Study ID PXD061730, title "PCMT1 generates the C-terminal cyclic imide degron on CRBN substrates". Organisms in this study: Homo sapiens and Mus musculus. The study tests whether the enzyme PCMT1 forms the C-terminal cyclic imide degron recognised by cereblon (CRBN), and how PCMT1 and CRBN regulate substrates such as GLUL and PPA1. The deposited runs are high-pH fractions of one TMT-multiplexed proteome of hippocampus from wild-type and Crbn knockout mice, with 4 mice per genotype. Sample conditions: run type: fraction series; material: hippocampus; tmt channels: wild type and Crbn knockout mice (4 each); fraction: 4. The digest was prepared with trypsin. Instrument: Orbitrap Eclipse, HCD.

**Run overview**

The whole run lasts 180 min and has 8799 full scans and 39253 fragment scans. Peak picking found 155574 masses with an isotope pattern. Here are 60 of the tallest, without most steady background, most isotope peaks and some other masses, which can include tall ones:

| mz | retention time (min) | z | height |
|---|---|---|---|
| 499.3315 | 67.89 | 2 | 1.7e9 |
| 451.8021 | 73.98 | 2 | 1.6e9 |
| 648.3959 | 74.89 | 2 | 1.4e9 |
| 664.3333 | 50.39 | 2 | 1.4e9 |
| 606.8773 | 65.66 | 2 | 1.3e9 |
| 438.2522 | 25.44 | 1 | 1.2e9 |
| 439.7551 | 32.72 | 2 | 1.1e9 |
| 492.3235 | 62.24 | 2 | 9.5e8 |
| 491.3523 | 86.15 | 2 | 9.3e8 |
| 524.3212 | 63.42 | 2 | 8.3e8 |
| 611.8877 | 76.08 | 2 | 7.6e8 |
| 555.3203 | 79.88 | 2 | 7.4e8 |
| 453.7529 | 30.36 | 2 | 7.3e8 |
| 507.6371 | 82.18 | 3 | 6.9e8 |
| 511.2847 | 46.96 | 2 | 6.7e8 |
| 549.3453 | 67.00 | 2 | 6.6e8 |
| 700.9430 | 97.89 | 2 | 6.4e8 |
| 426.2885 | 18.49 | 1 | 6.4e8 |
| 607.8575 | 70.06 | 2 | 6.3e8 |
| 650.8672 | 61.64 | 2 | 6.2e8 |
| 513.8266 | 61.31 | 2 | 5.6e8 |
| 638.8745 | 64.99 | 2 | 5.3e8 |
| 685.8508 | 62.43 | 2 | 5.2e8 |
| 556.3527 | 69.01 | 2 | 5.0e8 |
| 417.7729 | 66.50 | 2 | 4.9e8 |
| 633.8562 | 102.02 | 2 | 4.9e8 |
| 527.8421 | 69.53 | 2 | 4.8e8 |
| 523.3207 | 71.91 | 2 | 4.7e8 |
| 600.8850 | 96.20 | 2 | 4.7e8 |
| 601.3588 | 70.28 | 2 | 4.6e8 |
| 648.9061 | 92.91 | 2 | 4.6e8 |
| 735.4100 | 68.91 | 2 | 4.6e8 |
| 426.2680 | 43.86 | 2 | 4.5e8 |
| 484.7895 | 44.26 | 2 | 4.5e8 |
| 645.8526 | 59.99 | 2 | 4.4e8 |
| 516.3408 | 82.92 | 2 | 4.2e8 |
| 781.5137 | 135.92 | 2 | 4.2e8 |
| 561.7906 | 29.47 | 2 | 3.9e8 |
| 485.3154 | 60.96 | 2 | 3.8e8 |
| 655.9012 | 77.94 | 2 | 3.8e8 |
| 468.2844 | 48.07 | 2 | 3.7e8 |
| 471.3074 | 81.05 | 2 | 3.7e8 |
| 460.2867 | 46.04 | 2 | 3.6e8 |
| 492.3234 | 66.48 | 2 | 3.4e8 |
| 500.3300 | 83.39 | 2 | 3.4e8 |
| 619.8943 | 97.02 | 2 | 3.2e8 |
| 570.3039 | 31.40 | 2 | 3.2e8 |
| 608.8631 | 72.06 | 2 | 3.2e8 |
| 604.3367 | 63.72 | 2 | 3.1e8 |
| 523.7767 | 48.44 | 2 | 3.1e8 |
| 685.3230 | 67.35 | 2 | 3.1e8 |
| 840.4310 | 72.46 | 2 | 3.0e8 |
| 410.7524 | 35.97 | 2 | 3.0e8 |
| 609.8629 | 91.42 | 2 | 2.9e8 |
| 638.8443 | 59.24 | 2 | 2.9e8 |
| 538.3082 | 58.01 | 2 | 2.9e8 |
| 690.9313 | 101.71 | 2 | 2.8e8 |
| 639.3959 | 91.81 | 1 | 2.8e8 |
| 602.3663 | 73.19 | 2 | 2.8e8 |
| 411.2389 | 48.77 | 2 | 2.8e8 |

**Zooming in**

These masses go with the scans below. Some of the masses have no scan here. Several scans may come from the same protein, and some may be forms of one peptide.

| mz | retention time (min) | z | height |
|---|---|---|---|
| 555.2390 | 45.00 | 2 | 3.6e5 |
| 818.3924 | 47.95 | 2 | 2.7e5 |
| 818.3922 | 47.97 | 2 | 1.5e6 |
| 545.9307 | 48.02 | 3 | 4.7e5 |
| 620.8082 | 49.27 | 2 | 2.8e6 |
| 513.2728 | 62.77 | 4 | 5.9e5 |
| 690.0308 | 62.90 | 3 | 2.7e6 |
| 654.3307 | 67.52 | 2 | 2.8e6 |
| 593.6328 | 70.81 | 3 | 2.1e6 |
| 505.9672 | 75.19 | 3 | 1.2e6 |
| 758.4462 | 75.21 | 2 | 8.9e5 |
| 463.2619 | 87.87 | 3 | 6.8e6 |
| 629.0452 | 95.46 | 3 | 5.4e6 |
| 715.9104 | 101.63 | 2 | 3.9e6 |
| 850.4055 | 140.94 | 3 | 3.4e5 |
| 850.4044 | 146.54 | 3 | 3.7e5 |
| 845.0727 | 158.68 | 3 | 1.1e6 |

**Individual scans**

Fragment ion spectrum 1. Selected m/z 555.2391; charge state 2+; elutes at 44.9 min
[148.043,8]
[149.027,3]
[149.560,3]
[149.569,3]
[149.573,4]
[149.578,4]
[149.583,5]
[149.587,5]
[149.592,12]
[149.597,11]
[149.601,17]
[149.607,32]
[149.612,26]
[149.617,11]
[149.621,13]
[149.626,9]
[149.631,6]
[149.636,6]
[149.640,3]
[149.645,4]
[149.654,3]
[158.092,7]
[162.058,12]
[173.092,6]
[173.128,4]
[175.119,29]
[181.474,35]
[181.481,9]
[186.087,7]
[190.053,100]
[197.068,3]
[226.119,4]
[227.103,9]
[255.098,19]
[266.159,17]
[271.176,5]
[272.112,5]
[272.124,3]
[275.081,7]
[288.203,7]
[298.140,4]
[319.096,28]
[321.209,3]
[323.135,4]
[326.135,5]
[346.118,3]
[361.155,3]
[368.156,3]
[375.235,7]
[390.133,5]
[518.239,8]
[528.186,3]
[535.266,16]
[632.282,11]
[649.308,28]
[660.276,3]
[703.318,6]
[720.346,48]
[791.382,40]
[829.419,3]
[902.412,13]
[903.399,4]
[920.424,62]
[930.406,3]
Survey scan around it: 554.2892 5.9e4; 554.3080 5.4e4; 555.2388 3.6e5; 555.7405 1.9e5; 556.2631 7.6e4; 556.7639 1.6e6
Candidate: (+42.01)-M(+15.99)EAANC(+57.02)SLR - 0.99
Source protein: NudC domain-containing protein 1 (Nudcd1, Q6PIP5)
Labelled peaks: 175.12 y1 +R | 288.20 y2 +L | 375.24 y3 +S | 535.27 y4 +C(+57.02) | 649.31 y5 +N | 720.35 y6 +A | 791.38 y7 +A | 920.42 y8 +E | 190.05 b1 +(+42.01)-M(+15.99) | 319.10 b2 +E | 390.13 b3 +A | 158.09 y1-NH3 | 271.18 y2-NH3 | 518.24 y4-NH3 | 632.28 y5-NH3 | 703.32 y6-NH3 | 902.41 y8-H2O | 903.40 y8-NH3 | 255.10 b2-CH4SO | 326.14 b3-CH4SO | 162.06 a1 | 186.09 internal-AN | 272.12 internal-EAA | 275.08 internal-NC(+57.02) | 346.12 internal-ANC(+57.02) | 361.16 internal-C(+57.02)SL

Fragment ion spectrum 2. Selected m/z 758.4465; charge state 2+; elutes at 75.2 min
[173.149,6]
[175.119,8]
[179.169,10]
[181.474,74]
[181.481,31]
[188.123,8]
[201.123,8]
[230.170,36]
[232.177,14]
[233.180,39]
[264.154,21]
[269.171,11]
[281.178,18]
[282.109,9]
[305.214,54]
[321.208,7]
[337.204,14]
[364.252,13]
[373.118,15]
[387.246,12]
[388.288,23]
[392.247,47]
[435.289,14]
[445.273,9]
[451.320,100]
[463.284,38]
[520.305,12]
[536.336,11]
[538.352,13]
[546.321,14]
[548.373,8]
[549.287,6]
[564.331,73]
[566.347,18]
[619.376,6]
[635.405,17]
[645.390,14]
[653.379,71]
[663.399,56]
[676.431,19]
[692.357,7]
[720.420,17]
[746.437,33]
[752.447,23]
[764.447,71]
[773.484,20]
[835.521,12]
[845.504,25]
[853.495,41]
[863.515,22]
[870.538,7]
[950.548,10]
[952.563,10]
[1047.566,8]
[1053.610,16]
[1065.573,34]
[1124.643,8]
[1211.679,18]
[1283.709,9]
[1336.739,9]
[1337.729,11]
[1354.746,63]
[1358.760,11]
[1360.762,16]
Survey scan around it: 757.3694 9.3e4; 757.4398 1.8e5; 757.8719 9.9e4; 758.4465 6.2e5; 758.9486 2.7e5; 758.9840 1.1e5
Candidate: (+304.21)-SATVTVSDK(+304.21) - 0.99
Source protein: Type II inositol 1,4,5-trisphosphate 5-phosphatase (Inpp5b, Q8K337)
Labelled peaks: 451.32 y1 +K(+304.21) | 566.35 y2 +D | 653.38 y3 +S | 752.45 y4 +V | 853.50 y5 +T | 952.56 y6 +V | 1053.61 y7 +T | 1124.64 y8 +A | 392.25 b1 +(+304.21)-S | 463.28 b2 +A | 564.33 b3 +T | 663.40 b4 +V | 764.45 b5 +T | 863.52 b6 +V | 950.55 b7 +S | 1065.57 b8 +D | 445.27 b2-H2O | 546.32 b3-H2O | 645.39 b4-H2O | 746.44 b5-H2O | 845.50 b6-H2O | 1047.57 b8-H2O | 364.25 a1 | 435.29 a2 | 536.34 a3 | 635.41 a4 | 835.52 a6 | 201.12 internal-TV | 305.21 whole tag

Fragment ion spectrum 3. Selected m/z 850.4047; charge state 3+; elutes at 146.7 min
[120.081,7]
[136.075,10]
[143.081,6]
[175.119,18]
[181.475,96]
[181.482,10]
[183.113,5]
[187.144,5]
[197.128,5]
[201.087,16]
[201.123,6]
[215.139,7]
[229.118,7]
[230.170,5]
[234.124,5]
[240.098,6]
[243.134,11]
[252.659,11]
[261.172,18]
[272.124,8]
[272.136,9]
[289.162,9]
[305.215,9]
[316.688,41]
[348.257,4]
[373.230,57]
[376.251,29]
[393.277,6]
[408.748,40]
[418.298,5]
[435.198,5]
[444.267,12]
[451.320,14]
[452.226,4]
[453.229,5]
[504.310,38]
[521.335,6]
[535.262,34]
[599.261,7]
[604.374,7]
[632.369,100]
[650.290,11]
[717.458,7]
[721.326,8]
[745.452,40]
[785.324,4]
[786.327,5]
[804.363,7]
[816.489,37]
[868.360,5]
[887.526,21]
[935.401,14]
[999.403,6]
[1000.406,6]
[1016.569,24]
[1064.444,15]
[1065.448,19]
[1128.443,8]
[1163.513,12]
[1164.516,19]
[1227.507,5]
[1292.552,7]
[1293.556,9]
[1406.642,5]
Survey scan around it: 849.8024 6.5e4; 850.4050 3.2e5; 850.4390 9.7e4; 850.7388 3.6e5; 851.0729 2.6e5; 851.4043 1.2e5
Candidate: (+304.21)-AQQLAAELEVEM(+15.99)MADM(+15.99)YNR - 0.55; else (+304.21)-AQQLAAELEVEMM(+15.99)ADM(+15.99)YNR - 0.45
Source protein: Mitochondrial import inner membrane translocase subunit Tim10 (Timm10, P62073)
Labelled peaks for the first candidate: 175.12 y1 +R | 289.16 y2 +N | 452.23 y3 +Y | 599.26 y4 +M(+15.99) | 785.32 y6 +AD | 376.25 b1 +(+304.21)-A | 504.31 b2 +Q | 632.37 b3 +Q | 745.45 b4 +L | 816.49 b5 +A | 887.53 b6 +A | 1016.57 b7 +E | 272.14 y2-NH3 | 435.20 y3-NH3 | 535.26 y4-CH4SO | 650.29 y5-CH4SO | 721.33 y6-CH4SO | 999.40 y8-CH4SO | 1128.44 y9-CH4SO | 1227.51 y10-CH4SO | 348.26 a1 | 604.37 a3 | 717.46 a4 | 272.12 internal-AAE | 136.08 Y immonium | 305.22 whole tag | 1000.41 y8-CH4SO iso1

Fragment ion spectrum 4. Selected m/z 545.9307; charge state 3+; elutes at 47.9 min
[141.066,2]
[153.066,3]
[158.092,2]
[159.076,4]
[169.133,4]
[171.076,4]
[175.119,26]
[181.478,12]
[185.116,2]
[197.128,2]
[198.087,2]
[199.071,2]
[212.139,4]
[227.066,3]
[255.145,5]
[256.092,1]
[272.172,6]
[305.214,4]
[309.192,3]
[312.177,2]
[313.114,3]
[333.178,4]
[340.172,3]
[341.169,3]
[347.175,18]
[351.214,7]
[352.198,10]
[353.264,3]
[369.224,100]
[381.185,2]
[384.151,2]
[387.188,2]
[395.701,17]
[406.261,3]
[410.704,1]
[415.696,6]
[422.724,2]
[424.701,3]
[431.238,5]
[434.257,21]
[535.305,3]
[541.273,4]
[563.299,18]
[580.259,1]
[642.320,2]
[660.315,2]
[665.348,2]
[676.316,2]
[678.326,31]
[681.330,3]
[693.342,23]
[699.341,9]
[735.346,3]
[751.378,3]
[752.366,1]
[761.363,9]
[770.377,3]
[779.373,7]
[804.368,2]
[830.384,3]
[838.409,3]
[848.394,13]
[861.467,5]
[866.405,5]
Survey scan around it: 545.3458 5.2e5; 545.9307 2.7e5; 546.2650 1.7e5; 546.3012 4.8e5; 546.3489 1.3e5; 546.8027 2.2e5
Candidate: (+304.21)-EEDTSAGTGDPPR - 0.99
Source protein: Ubiquitin carboxyl-terminal hydrolase 5 (Usp5, P56399)
Labelled peaks: 175.12 y1 +R | 272.17 y2 +P | 369.22 y3 +P | 185.12 y3(2+) | 541.27 y5 +GD | 642.32 y6 +T | 699.34 y7 +G | 770.38 y8 +A | 434.26 b1 +(+304.21)-E | 563.30 b2 +E | 678.33 b3 +D | 779.37 b4 +T | 866.41 b5 +S | 158.09 y1-NH3 | 255.15 y2-NH3 | 351.21 y3-H2O | 352.20 y3-NH3 | 681.33 y7-H2O | 341.17 y7-H2O(2+) | 752.37 y8-H2O | 660.32 b3-H2O | 761.36 b4-H2O | 848.39 b5-H2O | 406.26 a1 | 535.31 a2 | 751.38 a4 | 838.41 a5 | 141.07 internal-SA-H2O | 159.08 internal-SA | 305.21 whole tag

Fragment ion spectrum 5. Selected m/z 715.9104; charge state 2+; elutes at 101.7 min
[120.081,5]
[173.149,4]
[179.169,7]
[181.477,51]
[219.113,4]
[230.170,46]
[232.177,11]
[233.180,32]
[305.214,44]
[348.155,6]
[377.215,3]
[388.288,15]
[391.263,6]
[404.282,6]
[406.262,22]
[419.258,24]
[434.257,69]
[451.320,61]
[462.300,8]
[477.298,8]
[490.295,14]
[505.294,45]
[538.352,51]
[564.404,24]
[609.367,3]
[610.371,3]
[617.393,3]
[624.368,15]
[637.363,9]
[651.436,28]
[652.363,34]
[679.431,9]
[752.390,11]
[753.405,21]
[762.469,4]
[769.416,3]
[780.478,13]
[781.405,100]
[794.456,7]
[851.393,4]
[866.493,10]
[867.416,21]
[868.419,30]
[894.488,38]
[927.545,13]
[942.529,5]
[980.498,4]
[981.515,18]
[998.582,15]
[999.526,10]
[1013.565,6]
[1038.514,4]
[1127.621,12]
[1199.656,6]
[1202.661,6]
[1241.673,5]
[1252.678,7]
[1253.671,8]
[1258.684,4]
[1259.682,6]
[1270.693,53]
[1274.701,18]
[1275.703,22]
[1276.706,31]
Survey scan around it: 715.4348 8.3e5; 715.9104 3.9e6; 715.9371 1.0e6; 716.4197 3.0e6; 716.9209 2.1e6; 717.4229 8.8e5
Candidate: (+304.21)-NAFDDLK(+304.21) - 0.99
Source protein: Leucine-rich repeat-containing protein 4B (Lrrc4b, P0C192)
Labelled peaks: 451.32 y1 +K(+304.21) | 564.40 y2 +L | 679.43 y3 +D | 794.46 y4 +D | 419.26 b1 +(+304.21)-N | 490.30 b2 +A | 637.36 b3 +F | 752.39 b4 +D | 867.42 b5 +D | 980.50 b6 +L | 391.26 a1 | 462.30 a2 | 609.37 a3 | 120.08 F immonium | 305.21 whole tag

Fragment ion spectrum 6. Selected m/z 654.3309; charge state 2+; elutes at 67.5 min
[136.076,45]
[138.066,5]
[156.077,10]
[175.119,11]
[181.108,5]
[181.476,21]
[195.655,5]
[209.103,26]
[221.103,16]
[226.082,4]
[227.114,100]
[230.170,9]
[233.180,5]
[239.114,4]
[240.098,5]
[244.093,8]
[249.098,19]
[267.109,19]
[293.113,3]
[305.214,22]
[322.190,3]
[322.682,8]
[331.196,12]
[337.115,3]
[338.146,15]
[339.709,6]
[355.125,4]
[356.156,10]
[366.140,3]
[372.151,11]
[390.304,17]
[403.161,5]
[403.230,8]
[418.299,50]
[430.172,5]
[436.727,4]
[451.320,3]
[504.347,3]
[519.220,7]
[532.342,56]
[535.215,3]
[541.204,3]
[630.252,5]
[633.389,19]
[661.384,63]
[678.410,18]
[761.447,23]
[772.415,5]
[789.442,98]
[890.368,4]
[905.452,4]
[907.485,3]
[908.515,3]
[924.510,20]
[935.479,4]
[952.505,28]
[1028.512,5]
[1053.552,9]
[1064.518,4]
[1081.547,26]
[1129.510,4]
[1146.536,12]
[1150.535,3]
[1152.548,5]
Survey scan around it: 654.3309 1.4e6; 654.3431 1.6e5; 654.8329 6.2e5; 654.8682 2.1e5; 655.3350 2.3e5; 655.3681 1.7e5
Candidate: (+304.21)-LNEQYEHA - 0.99
Source protein: Caprin-1 (Caprin1, Q60865)
Labelled peaks: 227.11 y2 +HA | 356.16 y3 +E | 519.22 y4 +Y | 890.37 y7 +NEQ | 418.30 b1 +(+304.21)-L | 532.34 b2 +N | 661.38 b3 +E | 789.44 b4 +Q | 952.51 b5 +Y | 1081.55 b6 +E | 209.10 y2-H2O | 338.15 y3-H2O | 630.25 y5-NH3 | 772.42 b4-NH3 | 935.48 b5-NH3 | 1064.52 b6-NH3 | 390.30 a1 | 504.35 a2 | 633.39 a3 | 761.45 a4 | 924.51 a5 | 1053.55 a6 | 226.08 internal-NE-H2O | 239.11 internal-EH-CO | 244.09 internal-NE | 249.10 internal-EH-H2O | 267.11 internal-EH | 293.11 internal-YE | 372.15 internal-NEQ | 430.17 internal-YEH | 535.22 internal-NEQY | 136.08 Y immonium | 305.21 whole tag

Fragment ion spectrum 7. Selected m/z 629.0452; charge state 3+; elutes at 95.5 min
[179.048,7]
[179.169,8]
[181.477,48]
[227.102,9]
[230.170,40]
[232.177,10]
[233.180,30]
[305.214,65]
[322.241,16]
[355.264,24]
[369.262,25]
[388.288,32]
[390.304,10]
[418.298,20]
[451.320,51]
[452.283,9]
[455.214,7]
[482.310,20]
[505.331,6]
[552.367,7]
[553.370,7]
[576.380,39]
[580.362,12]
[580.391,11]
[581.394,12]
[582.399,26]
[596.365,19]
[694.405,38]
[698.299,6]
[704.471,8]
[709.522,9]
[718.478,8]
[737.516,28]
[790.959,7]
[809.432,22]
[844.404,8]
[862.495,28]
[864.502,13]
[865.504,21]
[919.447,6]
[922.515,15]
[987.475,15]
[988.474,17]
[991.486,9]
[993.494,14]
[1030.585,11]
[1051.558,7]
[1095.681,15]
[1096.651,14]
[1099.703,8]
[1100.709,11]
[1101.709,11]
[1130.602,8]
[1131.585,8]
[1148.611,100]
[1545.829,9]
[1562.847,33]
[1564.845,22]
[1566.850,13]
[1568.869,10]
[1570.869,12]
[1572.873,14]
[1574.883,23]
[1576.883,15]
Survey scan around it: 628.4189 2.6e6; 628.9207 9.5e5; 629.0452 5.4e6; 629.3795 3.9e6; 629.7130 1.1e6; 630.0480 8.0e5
Candidate: (+304.21)-K(+304.21)PELDNEK(+304.21) - 0.99
Source protein: Calcyclin-binding protein (Cacybp, Q9CXW3)
Labelled peaks: 451.32 y1 +K(+304.21) | 580.36 y2 +E | 694.41 y3 +N | 809.43 y4 +D | 922.52 y5 +L | 1051.56 y6 +E | 1148.61 y7 +P | 737.52 b1 +(+304.21)-K(+304.21) | 369.26 b1(2+) | 482.31 b3(2+) +PE | 596.37 b5(2+) +LD | 1130.60 y7-H2O | 1131.59 y7-NH3 | 709.52 a1 | 455.21 internal-PELD | 698.30 internal-PELDNE | 305.21 whole tag

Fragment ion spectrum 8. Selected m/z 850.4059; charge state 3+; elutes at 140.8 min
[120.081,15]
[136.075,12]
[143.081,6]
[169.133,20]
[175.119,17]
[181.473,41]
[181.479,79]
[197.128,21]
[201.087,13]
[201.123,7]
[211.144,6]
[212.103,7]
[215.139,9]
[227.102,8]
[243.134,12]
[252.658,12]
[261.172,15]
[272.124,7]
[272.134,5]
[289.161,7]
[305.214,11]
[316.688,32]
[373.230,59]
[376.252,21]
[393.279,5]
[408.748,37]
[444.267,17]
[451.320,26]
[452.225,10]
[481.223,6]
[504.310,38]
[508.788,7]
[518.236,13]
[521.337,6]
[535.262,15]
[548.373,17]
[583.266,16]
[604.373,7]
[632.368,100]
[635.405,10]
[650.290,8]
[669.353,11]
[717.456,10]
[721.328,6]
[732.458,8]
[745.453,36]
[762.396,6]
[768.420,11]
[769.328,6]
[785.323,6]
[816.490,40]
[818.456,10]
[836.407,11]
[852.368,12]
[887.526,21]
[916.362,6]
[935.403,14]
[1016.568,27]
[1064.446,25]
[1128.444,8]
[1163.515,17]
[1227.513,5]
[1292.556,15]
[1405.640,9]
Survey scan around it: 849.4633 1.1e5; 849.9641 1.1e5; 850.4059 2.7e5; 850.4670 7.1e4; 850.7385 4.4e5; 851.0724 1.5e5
Candidate: (+304.21)-AQQLAAELEVEM(+15.99)M(+15.99)ADMYNR - 0.98
Source protein: Mitochondrial import inner membrane translocase subunit Tim10 (Timm10, P62073)
Labelled peaks: 175.12 y1 +R | 289.16 y2 +N | 452.23 y3 +Y | 583.27 y4 +M | 769.33 y6 +AD | 916.36 y7 +M(+15.99) | 376.25 b1 +(+304.21)-A | 504.31 b2 +Q | 632.37 b3 +Q | 745.45 b4 +L | 816.49 b5 +A | 887.53 b6 +A | 1016.57 b7 +E | 272.13 y2-NH3 | 852.37 y7-CH4SO | 1128.44 y9-CH4SO | 1227.51 y10-CH4SO | 604.37 a3 | 717.46 a4 | 272.12 internal-AAE | 136.08 Y immonium | 305.21 whole tag

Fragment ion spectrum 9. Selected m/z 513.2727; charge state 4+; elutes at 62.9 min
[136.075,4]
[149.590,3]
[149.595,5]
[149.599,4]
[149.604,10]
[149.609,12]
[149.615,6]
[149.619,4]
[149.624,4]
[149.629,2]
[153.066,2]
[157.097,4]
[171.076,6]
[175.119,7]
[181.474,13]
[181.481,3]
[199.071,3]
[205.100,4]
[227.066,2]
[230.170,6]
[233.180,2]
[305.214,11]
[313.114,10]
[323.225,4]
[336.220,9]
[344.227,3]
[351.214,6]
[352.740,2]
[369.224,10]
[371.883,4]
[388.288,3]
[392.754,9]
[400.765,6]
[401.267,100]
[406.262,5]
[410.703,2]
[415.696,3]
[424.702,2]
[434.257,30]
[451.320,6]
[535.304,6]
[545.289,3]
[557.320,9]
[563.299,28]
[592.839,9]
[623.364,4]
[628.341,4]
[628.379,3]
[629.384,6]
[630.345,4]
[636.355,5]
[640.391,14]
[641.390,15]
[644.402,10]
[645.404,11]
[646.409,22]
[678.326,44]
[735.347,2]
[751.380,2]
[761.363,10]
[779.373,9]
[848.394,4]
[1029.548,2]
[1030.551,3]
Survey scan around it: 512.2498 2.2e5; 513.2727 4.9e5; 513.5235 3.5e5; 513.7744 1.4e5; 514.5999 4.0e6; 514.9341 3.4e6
Compared with scan 4, the neutral mass is about 414.29 Da heavier. The peaks in common include scan 4's b1, b2, b3 and b4.
Candidate: (+304.21)-EEDTSAGT(-18.01)GDPPRK(+304.21) - 0.55; else (+304.21)-EEDTSAGTGD(-18.01)PPRK(+304.21) - 0.25; else other - 0.20
Source protein: Ubiquitin carboxyl-terminal hydrolase 5 (Usp5, P56399)
Labelled peaks for the first candidate: 451.32 y1 +K(+304.21) | 352.74 y3(2+) +PR | 401.27 y4(2+) +P | 557.32 y8(2+) | 371.88 y8(3+) | 592.84 y9(2+) +A | 636.36 y10(2+) +S | 434.26 b1 +(+304.21)-E | 563.30 b2 +E | 678.33 b3 +D | 779.37 b4 +T | 344.23 y3-NH3(2+) | 392.75 y4-NH3(2+) | 545.29 b2-H2O | 761.36 b4-H2O | 848.39 b5-H2O | 406.26 a1 | 535.30 a2 | 751.38 a4 | 313.11 internal-GT(-18.01)GD | 351.21 internal-PPR | 305.21 whole tag

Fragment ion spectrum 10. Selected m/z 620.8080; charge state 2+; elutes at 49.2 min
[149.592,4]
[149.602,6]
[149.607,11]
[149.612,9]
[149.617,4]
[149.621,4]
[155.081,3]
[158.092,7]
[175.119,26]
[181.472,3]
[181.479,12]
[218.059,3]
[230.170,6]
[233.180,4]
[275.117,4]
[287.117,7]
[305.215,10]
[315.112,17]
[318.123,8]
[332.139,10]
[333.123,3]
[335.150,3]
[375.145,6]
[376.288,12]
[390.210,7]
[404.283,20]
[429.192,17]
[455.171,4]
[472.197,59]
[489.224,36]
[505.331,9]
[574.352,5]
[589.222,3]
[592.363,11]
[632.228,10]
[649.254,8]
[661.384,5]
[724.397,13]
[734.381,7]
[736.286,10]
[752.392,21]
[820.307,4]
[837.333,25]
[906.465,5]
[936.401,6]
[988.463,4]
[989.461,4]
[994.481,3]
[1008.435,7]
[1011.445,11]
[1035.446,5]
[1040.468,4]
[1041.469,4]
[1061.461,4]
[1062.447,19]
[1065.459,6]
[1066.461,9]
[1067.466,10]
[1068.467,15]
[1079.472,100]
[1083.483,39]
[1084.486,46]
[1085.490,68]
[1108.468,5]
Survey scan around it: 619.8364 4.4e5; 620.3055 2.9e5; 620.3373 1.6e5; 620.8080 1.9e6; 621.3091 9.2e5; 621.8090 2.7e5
Candidate: (+304.21)-VTSC(+57.02)PGC(+57.02)R - 0.99
Source protein: GATOR2 complex protein MIOS (Mios, Q8VE19)
Labelled peaks: 175.12 y1 +R | 335.15 y2 +C(+57.02) | 489.22 y4 +PG | 649.25 y5 +C(+57.02) | 736.29 y6 +S | 837.33 y7 +T | 404.28 b1 +(+304.21)-V | 505.33 b2 +T | 592.36 b3 +S | 752.39 b4 +C(+57.02) | 906.47 b6 +PG | 158.09 y1-NH3 | 318.12 y2-NH3 | 375.15 y3-NH3 | 472.20 y4-NH3 | 632.23 y5-NH3 | 820.31 y7-NH3 | 574.35 b3-H2O | 734.38 b4-H2O | 376.29 a1 | 724.40 a4 | 315.11 internal-C(+57.02)PG | 305.22 whole tag

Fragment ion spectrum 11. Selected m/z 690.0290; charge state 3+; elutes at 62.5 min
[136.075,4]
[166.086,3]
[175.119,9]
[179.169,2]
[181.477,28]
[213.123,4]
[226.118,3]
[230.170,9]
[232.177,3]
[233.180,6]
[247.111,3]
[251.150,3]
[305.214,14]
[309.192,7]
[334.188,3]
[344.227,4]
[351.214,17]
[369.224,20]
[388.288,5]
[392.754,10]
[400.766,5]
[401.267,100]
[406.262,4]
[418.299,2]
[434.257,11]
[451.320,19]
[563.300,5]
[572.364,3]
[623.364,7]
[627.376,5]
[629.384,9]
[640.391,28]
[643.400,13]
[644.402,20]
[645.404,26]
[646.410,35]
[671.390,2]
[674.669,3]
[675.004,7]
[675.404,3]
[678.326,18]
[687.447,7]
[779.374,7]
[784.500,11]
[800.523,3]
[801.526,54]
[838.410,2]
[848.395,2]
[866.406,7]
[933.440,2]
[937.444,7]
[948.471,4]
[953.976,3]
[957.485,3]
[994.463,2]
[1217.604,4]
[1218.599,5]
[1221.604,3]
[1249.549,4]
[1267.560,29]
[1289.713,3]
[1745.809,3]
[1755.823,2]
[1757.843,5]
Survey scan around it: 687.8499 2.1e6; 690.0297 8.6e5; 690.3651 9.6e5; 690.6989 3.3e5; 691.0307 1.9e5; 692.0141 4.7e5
Compared with scan 4, the neutral mass is about 432.29 Da heavier. Shared peaks include that scan's b1, b2, b3, b4 and b5. Moved by the same mass, divided by the ion's charge: scan 4's y3 to 801.53 (y4 here), y3(2+) to 401.27 (y4(2+) here).
Candidate: (+304.21)-EEDTSAGTGDPPRK(+304.21) - 0.99
Source protein: Ubiquitin carboxyl-terminal hydrolase 5 (Usp5, P56399)
Labelled peaks: 451.32 y1 +K(+304.21) | 801.53 y4 +PPR | 401.27 y4(2+) | 1289.71 y10 | 434.26 b1 +(+304.21)-E | 563.30 b2 +E | 678.33 b3 +D | 779.37 b4 +T | 866.41 b5 +S | 937.44 b6 +A | 994.46 b7 +G | 1267.56 b10 +TGD | 687.45 y3-NH3 | 344.23 y3-NH3(2+) | 784.50 y4-NH3 | 392.75 y4-NH3(2+) | 848.40 b5-H2O | 1249.55 b10-H2O | 406.26 a1 | 838.41 a5 | 351.21 internal-PPR | 305.21 whole tag

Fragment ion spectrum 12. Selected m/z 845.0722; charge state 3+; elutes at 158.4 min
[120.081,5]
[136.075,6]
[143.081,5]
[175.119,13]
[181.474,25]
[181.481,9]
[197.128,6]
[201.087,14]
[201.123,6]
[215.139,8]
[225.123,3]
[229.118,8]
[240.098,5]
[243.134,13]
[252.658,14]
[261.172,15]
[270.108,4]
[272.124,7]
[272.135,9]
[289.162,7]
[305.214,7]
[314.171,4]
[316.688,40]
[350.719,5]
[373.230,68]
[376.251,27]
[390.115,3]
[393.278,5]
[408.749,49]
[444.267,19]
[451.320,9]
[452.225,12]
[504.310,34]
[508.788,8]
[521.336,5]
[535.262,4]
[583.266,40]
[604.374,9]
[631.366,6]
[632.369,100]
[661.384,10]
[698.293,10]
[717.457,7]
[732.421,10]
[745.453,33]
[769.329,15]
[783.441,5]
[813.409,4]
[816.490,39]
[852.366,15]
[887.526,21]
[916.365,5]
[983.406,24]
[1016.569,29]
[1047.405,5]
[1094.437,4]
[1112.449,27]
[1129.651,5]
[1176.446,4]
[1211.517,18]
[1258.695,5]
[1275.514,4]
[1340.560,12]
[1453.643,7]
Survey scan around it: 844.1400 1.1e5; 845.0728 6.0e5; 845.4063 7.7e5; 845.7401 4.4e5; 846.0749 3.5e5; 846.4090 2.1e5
Relative to scan 8, the neutral mass is about 16.00 Da lighter. Shared peaks include that scan's b6, b7, y1, y2, y3, y4, y6 and y7.
Candidate: (+304.21)-AQQLAAELEVEMM(+15.99)ADMYNR - 0.95; else (+304.21)-AQQLAAELEVEM(+15.99)MADMYNR - 0.05
Source protein: Mitochondrial import inner membrane translocase subunit Tim10 (Timm10, P62073)
Labelled peaks for the first candidate: 175.12 y1 +R | 289.16 y2 +N | 452.23 y3 +Y | 583.27 y4 +M | 698.29 y5 +D | 769.33 y6 +A | 916.37 y7 +M(+15.99) | 1047.41 y8 +M | 1176.45 y9 +E | 1275.51 y10 +V | 376.25 b1 +(+304.21)-A | 504.31 b2 +Q | 632.37 b3 +Q | 745.45 b4 +L | 816.49 b5 +A | 887.53 b6 +A | 1016.57 b7 +E | 1129.65 b8 +L | 1258.70 b9 +E | 272.14 y2-NH3 | 852.37 y7-CH4SO | 983.41 y8-CH4SO | 1112.45 y9-CH4SO | 1211.52 y10-CH4SO | 1340.56 y11-CH4SO | 1453.64 y12-CH4SO | 604.37 a3 | 717.46 a4 | 143.08 internal-AA | 201.09 internal-AE | 201.12 internal-EV-CO | 215.14 internal-EL-CO | 225.12 internal-EL-H2O | 229.12 internal-EV | 243.13 internal-EL | 272.12 internal-AAE | 314.17 internal-AEL | 136.08 Y immonium | 305.21 whole tag

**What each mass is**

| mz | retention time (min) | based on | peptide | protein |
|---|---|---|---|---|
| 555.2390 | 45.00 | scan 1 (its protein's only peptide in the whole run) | (+42.01)-M(+15.99)EAANC(+57.02)SLR | Nudcd1 (rests on one peptide) |
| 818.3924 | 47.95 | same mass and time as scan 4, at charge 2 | (+304.21)-EEDTSAGTGDPPR | Usp5 |
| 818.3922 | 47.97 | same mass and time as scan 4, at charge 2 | (+304.21)-EEDTSAGTGDPPR | Usp5 |
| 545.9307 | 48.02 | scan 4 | (+304.21)-EEDTSAGTGDPPR | Usp5 |
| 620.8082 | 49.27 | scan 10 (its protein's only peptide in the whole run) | (+304.21)-VTSC(+57.02)PGC(+57.02)R | Mios (rests on one peptide) |
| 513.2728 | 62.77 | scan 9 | (+304.21)-EEDTSAGT(-18.01)GDPPRK(+304.21) (site uncertain) | Usp5 |
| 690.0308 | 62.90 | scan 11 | (+304.21)-EEDTSAGTGDPPRK(+304.21) | Usp5 |
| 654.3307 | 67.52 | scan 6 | (+304.21)-LNEQYEHA | Caprin1 |
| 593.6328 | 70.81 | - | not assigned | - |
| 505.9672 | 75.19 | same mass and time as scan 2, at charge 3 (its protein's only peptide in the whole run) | (+304.21)-SATVTVSDK(+304.21) | Inpp5b (rests on one peptide) |
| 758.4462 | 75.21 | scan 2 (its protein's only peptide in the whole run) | (+304.21)-SATVTVSDK(+304.21) | Inpp5b (rests on one peptide) |
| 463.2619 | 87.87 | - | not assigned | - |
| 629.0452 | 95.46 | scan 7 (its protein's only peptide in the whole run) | (+304.21)-K(+304.21)PELDNEK(+304.21) | Cacybp (rests on one peptide) |
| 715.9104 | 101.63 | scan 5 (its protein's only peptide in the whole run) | (+304.21)-NAFDDLK(+304.21) | Lrrc4b (rests on one peptide) |
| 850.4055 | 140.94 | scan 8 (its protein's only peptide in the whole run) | (+304.21)-AQQLAAELEVEM(+15.99)M(+15.99)ADMYNR | Timm10 (rests on one peptide) |
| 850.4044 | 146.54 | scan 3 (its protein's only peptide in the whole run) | (+304.21)-AQQLAAELEVEM(+15.99)MADM(+15.99)YNR (site uncertain) | Timm10 (rests on one peptide) |
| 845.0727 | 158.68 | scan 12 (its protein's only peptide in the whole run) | (+304.21)-AQQLAAELEVEMM(+15.99)ADMYNR (site uncertain) | Timm10 (rests on one peptide) |

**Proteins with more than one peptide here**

- Scans 4, 9 and 11: 2 peptides of Ubiquitin carboxyl-terminal hydrolase 5 (Usp5, P56399). These scans cover residues 81-94 of its 858 residues.